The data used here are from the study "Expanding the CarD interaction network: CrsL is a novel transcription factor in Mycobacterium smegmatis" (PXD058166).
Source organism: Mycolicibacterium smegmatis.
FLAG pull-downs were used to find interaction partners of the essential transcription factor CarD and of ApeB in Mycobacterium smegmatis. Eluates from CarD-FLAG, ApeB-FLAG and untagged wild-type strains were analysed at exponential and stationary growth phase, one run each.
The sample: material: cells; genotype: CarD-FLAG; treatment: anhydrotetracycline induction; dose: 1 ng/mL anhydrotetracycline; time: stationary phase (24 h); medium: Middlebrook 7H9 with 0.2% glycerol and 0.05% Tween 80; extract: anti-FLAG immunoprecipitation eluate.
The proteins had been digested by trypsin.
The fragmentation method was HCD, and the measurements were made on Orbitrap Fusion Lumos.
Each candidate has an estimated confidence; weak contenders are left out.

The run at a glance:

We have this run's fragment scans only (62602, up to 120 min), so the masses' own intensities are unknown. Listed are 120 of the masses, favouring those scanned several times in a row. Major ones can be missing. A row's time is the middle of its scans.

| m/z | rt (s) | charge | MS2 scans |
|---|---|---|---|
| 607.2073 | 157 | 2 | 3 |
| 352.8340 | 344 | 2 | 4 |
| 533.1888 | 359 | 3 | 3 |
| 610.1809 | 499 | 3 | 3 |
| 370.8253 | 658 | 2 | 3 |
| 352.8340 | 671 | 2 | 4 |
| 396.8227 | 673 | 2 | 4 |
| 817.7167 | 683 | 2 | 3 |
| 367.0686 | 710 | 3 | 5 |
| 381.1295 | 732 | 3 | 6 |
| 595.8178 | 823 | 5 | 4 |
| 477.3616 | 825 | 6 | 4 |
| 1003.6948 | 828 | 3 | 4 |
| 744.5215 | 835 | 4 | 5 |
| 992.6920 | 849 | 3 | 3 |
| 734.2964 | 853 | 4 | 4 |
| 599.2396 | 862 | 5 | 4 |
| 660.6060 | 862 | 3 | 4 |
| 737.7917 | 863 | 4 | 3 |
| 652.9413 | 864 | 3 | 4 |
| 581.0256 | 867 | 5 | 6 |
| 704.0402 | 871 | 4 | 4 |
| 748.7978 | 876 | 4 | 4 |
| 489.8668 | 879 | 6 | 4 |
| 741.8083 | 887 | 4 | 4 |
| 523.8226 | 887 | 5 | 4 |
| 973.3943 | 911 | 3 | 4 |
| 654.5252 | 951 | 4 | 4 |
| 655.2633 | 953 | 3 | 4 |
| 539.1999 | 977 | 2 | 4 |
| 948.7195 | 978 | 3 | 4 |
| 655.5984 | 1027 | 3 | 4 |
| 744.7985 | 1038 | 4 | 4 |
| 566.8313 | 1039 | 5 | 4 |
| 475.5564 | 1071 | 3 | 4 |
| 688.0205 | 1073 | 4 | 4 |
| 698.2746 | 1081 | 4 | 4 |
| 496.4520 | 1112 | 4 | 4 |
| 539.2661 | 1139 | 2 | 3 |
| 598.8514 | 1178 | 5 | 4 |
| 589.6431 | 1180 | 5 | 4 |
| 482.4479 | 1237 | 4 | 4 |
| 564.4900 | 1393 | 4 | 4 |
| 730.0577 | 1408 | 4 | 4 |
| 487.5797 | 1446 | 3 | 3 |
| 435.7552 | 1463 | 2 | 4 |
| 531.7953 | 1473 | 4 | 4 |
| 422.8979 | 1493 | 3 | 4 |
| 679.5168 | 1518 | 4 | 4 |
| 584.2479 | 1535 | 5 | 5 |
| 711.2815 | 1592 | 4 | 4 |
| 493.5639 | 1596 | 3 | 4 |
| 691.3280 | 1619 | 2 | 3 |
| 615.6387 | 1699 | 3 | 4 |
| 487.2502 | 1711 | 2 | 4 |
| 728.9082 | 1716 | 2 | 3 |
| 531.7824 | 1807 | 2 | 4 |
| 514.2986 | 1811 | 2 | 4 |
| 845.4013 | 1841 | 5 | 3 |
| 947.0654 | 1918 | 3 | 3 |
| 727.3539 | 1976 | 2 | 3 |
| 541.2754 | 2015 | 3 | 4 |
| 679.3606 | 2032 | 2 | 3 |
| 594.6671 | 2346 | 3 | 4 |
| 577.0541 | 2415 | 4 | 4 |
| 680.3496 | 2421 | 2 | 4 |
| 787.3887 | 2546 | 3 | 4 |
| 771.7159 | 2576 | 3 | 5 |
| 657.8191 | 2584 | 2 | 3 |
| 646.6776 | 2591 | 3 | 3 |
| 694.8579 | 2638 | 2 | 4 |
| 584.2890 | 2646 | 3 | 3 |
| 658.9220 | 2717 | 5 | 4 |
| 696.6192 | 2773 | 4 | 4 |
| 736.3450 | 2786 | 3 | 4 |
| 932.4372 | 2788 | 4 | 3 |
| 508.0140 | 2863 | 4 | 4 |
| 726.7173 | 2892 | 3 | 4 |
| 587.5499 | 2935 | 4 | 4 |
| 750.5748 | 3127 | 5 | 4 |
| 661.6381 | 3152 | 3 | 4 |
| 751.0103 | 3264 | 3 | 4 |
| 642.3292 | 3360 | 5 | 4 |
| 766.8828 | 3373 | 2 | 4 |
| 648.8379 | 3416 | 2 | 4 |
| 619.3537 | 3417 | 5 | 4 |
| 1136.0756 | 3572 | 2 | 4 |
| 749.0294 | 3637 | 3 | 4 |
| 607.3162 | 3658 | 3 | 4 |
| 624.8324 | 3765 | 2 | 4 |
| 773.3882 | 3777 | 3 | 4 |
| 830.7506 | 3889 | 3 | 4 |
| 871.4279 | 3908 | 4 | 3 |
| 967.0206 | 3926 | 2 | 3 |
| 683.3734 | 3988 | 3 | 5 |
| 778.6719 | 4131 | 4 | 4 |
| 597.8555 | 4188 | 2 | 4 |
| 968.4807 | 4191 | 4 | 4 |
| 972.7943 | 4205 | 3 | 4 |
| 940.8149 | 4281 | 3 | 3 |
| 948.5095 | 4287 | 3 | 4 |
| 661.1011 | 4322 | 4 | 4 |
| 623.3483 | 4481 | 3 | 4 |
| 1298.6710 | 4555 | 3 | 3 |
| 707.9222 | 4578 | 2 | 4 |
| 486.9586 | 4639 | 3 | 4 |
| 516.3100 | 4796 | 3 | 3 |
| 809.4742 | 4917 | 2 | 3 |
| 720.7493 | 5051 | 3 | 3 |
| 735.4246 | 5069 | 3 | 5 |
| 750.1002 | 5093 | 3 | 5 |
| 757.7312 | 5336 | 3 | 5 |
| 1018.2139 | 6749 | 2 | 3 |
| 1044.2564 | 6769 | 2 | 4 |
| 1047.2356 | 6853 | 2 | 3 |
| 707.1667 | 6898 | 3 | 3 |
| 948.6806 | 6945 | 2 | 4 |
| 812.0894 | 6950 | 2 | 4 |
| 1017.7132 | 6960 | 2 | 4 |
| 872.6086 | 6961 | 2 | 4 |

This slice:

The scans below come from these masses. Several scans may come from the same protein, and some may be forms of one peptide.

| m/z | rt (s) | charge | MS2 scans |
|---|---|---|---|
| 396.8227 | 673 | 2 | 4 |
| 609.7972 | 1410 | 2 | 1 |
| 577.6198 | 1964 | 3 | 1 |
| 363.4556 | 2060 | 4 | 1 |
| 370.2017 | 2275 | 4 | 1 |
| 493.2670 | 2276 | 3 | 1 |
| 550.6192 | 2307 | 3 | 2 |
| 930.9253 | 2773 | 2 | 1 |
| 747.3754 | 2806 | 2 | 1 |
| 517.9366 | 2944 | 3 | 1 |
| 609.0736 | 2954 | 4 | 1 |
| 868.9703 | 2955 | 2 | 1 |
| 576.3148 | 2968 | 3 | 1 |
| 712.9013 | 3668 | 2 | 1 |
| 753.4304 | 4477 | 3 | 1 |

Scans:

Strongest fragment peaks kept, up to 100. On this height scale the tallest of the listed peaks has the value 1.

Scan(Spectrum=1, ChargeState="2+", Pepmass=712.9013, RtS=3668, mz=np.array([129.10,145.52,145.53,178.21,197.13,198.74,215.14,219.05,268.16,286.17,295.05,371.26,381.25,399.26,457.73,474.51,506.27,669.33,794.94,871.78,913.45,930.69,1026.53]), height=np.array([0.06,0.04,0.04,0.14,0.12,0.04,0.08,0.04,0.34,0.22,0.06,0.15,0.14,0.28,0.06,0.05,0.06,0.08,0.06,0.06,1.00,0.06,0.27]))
Fragment annotation: 506.27: y4, 669.33: y5, 913.45: y7, 1026.53: y8, 215.14: b2, 286.17: b3, 399.26: b4, 197.13: b2-18, 268.16: b3-18, 381.25: b4-18, 371.26: a4
Possible identities:
#1 ITAILPFYPYAR (almost certain, 99%)

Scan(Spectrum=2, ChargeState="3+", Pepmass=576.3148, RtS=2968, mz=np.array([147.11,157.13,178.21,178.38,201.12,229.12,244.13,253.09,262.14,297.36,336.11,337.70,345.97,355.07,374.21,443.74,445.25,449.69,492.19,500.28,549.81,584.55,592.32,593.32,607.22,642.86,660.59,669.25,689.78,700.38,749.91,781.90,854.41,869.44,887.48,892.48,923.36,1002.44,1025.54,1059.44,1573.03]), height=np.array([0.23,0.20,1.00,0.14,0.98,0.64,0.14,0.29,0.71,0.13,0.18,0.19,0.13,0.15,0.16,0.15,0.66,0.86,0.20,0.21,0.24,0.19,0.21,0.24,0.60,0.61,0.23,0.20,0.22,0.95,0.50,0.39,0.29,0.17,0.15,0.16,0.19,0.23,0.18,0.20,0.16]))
Fragment annotation: 337.70: y5^2, 443.74: y7^2, 500.28: y8^2, 549.81: y9^2, 642.86: y11^2, 700.38: y12^2, 749.91: y13^2, 229.12: b2, 869.44: y7-17, 201.12: a2
Possible identities:
#1 DLVDSVVLPDTELRR (almost certain, 99%)
Probably mixed in: ALLKQHPEVSSWADFFAAQR/4 at m/z 576.05, with 374.21: y3, 445.25: y4, 592.32: y5, 854.41: y7

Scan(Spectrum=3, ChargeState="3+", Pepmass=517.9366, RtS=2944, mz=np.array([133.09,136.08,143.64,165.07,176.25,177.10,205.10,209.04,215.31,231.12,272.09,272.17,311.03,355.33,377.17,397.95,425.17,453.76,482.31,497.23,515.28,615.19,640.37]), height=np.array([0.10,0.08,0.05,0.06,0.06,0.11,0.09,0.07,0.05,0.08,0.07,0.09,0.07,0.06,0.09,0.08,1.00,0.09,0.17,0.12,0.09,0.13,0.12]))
Fragment annotation: 272.17: y2, 482.31: y4, 640.37: y6, 205.10: b2, 515.28: y9-18^2, 177.10: a2, 136.08: imm Y
Possible identities:
#1 GFAASAPFYGTPLPR (highly likely, 90%)

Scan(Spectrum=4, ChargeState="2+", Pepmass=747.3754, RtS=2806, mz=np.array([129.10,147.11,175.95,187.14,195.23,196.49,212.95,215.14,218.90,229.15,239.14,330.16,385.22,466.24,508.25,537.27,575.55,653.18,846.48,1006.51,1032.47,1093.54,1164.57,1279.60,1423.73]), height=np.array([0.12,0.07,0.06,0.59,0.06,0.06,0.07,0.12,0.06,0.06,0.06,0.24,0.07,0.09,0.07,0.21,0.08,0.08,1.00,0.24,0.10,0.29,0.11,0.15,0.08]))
Fragment annotation: 466.24: y4, 537.27: y5, 846.48: y8, 1006.51: y9, 1093.54: y10, 1164.57: y11, 1279.60: y12, 215.14: b2, 330.16: b3, 187.14: a2
Possible identities:
#1 TLDASC[Carbamidomethyl]PIVASFGR (almost certain, 99%)

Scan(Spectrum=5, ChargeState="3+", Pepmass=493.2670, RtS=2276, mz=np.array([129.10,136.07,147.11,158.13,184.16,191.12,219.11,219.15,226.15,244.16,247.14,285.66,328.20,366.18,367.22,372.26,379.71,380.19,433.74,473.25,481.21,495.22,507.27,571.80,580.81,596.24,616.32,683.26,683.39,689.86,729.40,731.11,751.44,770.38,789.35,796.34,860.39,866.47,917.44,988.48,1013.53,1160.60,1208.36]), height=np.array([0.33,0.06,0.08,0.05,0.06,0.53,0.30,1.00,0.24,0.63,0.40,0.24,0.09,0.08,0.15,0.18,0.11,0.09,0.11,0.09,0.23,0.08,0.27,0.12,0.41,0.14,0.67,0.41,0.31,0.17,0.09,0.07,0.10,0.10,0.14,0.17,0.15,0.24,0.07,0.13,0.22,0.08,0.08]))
Fragment annotation: 147.11: y1, 244.16: y2, 372.26: y3, 751.44: y6, 866.47: y7, 433.74: y7^2, 1013.53: y8, 507.27: y8^2, 1160.60: y9, 580.81: y9^2, 616.32: y10^2, 689.86: y11^2, 247.14: b2, 129.10: y1-18, 226.15: y2-18, 367.22: y6-18^2, 571.80: y9-18^2, 219.15: a2, 191.12: int(FA-28), 219.11: int(FA), 366.18: int(FAF), 380.19: int(EHL), 495.22: int(DEHL)
Possible identities:
#1 VFAFFDEHLKPK (almost certain, 99%)
Probably mixed in: C[Carbamidomethyl]LKAPILSDSSC[Carbamidomethyl]K/3 at m/z 493.58, with 473.25: b4, 481.21: y4, 596.24: y5, 683.26: y6, 683.39: b6, 796.34: y7

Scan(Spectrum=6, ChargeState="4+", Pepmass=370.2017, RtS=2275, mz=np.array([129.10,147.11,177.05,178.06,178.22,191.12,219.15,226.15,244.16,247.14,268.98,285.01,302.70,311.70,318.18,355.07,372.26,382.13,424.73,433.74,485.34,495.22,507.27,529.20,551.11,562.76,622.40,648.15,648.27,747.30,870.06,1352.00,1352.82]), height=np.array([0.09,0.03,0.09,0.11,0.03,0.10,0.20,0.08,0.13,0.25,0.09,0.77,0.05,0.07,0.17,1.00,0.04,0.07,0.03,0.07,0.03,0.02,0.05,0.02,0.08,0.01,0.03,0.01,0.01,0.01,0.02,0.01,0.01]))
Same neutral mass as scan 5, at another charge and at about the same time. Recurring here: scan 5's b2, y1, y2, y3, y7^2 and y8^2.
Fragment annotation: 147.11: y1, 244.16: y2, 372.26: y3, 485.34: y4, 622.40: y5, 311.70: y5^2, 433.74: y7^2, 507.27: y8^2, 247.14: b2, 318.18: b3, 129.10: y1-18, 226.15: y2-18, 424.73: y7-18^2, 219.15: a2, 382.13: int(DEH), 495.22: int(DEHL), 529.20: int(FDEH)
Possible identities:
#1 VFAFFDEHLKPK (almost certain, 99%)

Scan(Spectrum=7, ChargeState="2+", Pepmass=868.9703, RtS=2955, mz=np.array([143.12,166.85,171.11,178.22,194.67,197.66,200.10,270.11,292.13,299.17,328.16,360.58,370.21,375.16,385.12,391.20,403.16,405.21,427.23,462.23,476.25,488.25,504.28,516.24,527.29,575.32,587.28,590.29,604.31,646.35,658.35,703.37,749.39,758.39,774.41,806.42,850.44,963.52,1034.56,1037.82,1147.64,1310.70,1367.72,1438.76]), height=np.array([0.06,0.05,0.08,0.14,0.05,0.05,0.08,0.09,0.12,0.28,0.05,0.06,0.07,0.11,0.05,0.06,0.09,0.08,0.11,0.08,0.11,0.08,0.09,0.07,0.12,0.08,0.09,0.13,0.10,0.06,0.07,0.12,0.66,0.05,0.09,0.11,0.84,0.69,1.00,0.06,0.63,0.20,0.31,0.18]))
Fragment annotation: 749.39: y6, 850.44: y7, 963.52: y8, 1034.56: y9, 1147.64: y10, 1310.70: y11, 1367.72: y12, 1438.76: y13, 171.11: b2, 299.17: b3, 370.21: b4, 427.23: b5, 590.29: b6, 703.37: b7, 774.41: b8, 143.12: a2, 200.10: int(AQ), 292.13: int(AGY), 328.16: int(AQAG), 391.20: int(NLY), 405.21: int(AGYL), 488.25: int(PNLY)
Possible identities:
#1 VAQAGYLAITPNLYSR (almost certain, 99%)

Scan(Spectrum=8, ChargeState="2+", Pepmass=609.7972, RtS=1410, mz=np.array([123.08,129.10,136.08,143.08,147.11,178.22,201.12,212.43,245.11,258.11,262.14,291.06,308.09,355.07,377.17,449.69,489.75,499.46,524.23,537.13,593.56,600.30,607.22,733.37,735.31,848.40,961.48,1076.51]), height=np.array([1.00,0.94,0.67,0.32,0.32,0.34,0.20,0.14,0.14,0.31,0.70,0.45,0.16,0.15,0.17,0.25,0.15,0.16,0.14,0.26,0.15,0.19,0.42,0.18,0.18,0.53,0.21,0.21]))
Fragment annotation: 147.11: y1, 733.37: y6, 848.40: y7, 961.48: y8, 1076.51: y9, 143.08: b2, 258.11: b3, 129.10: y1-18
Possible identities:
#1 AADLDDEQLTK (almost certain, 99%)

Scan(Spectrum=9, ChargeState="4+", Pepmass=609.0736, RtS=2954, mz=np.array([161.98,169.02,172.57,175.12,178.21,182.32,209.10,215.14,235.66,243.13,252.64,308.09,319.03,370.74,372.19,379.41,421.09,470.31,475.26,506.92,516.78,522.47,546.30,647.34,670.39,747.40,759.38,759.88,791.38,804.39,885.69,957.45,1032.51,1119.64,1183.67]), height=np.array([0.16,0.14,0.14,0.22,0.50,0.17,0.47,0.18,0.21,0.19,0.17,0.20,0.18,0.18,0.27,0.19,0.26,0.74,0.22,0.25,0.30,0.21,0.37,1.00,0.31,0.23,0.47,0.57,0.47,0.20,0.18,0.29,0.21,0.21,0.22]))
Fragment annotation: 175.12: y1, 475.26: y4, 546.30: y5, 647.34: y6, 209.10: b2, 1032.51: b10, 759.38: b14^2, 372.19: int(AQTA), 759.88: b14^2+i
Possible identities:
#1 AHPELADQVAKELDVAVTAQTAR (highly likely, 90%)

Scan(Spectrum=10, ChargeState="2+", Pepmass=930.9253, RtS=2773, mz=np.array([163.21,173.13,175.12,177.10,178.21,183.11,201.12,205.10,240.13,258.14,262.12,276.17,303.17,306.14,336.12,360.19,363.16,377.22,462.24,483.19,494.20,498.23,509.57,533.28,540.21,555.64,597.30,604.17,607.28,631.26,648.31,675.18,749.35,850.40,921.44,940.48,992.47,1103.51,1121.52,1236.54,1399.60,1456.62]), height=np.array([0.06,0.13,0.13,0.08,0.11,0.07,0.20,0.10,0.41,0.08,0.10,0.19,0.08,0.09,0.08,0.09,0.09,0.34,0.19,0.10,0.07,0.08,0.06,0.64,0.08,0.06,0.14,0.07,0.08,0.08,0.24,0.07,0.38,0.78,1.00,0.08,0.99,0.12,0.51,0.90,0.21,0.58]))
Fragment annotation: 175.12: y1, 276.17: y2, 533.28: y4, 648.31: y5, 749.35: y6, 850.40: y7, 921.44: y8, 992.47: y9, 1121.52: y10, 1236.54: y11, 1456.62: y13, 201.12: b2, 258.14: b3, 1399.60: b14, 1103.51: y10-18, 183.11: b2-18, 240.13: b3-18, 607.28: b6-18, 173.13: a2, 177.10: int(GF-28), 205.10: int(GF), 262.12: int(GFG), 306.14: int(TGF), 336.12: int(GYD), 363.16: int(TGFG), 483.19: int(FGYD)
Possible identities:
#1 VTGFGYDEAATTDAWTR (almost certain, 99%)

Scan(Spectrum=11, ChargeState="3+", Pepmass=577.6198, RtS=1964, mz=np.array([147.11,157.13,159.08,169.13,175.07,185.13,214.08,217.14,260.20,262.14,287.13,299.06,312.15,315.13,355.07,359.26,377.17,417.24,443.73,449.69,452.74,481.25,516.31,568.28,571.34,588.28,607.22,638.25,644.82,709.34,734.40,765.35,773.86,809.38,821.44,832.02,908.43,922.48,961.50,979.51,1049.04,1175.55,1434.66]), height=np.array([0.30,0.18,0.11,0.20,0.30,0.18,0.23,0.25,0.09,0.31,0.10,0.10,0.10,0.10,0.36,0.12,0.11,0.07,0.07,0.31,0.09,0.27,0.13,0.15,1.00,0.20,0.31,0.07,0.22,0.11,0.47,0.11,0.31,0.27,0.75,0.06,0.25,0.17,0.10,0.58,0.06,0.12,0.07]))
Fragment annotation: 147.11: y1, 1175.55: y10, 588.28: y10^2, 644.82: y11^2, 709.34: y12^2, 773.86: y13^2, 809.38: y14^2, 185.13: b2, 765.35: y13-17^2, 157.13: a2
Possible identities:
#1 LAEELGEDAEERLEK (highly likely, 90%)
Probably mixed in: SSGTSYPDVLK/2 at m/z 577.29, with 175.07: b2, 260.20: y2, 359.26: y3, 571.34: y5, 734.40: y6, 821.44: y7, 922.48: y8, 979.51: y9

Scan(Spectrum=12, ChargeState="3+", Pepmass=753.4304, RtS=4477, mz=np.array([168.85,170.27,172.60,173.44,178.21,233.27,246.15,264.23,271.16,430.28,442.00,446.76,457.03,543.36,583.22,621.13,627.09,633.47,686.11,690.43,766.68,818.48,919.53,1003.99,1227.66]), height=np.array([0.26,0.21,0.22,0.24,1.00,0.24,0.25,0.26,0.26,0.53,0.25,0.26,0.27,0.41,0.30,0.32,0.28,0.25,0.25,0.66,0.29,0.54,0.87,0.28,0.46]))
Fragment annotation: 246.15: y2, 430.28: y4, 543.36: y5, 690.43: y6, 818.48: y7, 919.53: y8
Possible identities:
#1 LLKLEDLAGASDITQFLAIAR (highly likely, 90%)

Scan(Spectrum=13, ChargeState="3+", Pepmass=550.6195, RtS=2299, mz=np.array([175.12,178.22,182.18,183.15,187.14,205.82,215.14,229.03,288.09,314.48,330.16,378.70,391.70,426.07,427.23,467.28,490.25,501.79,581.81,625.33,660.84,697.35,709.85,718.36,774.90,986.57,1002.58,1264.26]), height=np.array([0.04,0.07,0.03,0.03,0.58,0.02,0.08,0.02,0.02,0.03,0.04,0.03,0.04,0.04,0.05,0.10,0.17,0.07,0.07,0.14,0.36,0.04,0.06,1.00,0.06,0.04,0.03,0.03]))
Relative to scan 4, the neutral mass is about 156.10 Da heavier. Shared peaks include that scan's b2 and b3. Shifted by that mass: scan 4's y8 to 1002.58 (y9 here).
Fragment annotation: 175.12: y1, 1002.58: y9, 501.79: y9^2, 581.81: y10^2, 625.33: y11^2, 660.84: y12^2, 718.36: y13^2, 774.90: y14^2, 215.14: b2, 330.16: b3, 187.14: a2
Possible identities:
#1 TLDASC[Carbamidomethyl]PIVASFGRR (almost certain, 99%)

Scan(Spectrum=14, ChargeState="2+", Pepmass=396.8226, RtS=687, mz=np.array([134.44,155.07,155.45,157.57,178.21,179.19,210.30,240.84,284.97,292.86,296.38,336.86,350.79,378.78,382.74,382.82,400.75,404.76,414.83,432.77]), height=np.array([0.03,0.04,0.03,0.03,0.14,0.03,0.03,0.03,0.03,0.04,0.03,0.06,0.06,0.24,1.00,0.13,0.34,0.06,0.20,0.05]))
Fragment annotation: none
Possible identities: no peptide assigned

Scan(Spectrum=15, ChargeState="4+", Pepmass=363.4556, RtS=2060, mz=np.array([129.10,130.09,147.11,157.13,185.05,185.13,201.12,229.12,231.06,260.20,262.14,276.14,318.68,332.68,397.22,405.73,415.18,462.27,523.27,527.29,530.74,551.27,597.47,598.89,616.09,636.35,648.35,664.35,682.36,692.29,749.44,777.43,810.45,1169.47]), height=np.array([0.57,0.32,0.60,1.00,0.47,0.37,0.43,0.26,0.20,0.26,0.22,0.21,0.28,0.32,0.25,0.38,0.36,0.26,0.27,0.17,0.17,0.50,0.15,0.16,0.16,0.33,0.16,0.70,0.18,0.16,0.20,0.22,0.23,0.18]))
Fragment annotation: 147.11: y1, 260.20: y2, 810.45: y7, 405.73: y7^2, 462.27: y8^2, 185.13: b2, 415.18: b4, 129.10: y1-18, 130.09: y1-17, 397.22: y7-17^2, 157.13: a2
Possible identities:
#1 ALDDILAARDHLK (almost certain, 99%)

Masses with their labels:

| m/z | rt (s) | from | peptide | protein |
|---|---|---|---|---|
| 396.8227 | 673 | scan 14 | unassigned | - |
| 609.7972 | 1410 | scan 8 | AADLDDEQLTK | secA2 |
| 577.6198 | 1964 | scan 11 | LAEELGEDAEERLEK | secA2 |
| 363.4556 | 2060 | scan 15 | ALDDILAARDHLK | Dienelactone hydrolase (I7G6M0) |
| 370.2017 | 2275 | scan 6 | VFAFFDEHLKPK | Dienelactone hydrolase (I7G6M0) |
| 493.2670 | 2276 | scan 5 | VFAFFDEHLKPK | Dienelactone hydrolase (I7G6M0) |
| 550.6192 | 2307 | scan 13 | TLDASC[Carbamidomethyl]PIVASFGRR | Dienelactone hydrolase (I7G6M0) |
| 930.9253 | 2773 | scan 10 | VTGFGYDEAATTDAWTR | Dienelactone hydrolase (I7G6M0) |
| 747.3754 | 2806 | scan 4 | TLDASC[Carbamidomethyl]PIVASFGR | Dienelactone hydrolase (I7G6M0) |
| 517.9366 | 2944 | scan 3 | GFAASAPFYGTPLPR | Dienelactone hydrolase (I7G6M0) |
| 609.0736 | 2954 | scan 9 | AHPELADQVAKELDVAVTAQTAR | prs |
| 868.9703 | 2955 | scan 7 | VAQAGYLAITPNLYSR | Dienelactone hydrolase (I7G6M0) |
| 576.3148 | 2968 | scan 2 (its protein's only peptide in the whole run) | DLVDSVVLPDTELRR | Chelatase (A0QVL4) (rests on one peptide) |
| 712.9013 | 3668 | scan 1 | ITAILPFYPYAR | prs |
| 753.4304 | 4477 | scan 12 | LLKLEDLAGASDITQFLAIAR | secA2 |

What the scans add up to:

- Scans 1 and 9: 2 peptides of Ribose-phosphate pyrophosphokinase (prs, I7FK71). These scans cover residues 19-41 and 93-104 of its 326 residues.
- Scans 3, 4, 5, 6, 7, 10, 13 and 15: 7 peptides of Dienelactone hydrolase (MSMEI_2383, I7G6M0). These scans cover residues 48-63, 84-96, 124-138, 143-157 and 203-231 of its 236 residues.
- Scans 8, 11 and 12: 3 peptides of Protein translocase subunit SecA 2 (secA2, A0QYG9). These scans cover residues 45-55, 59-79 and 657-671 of its 784 residues.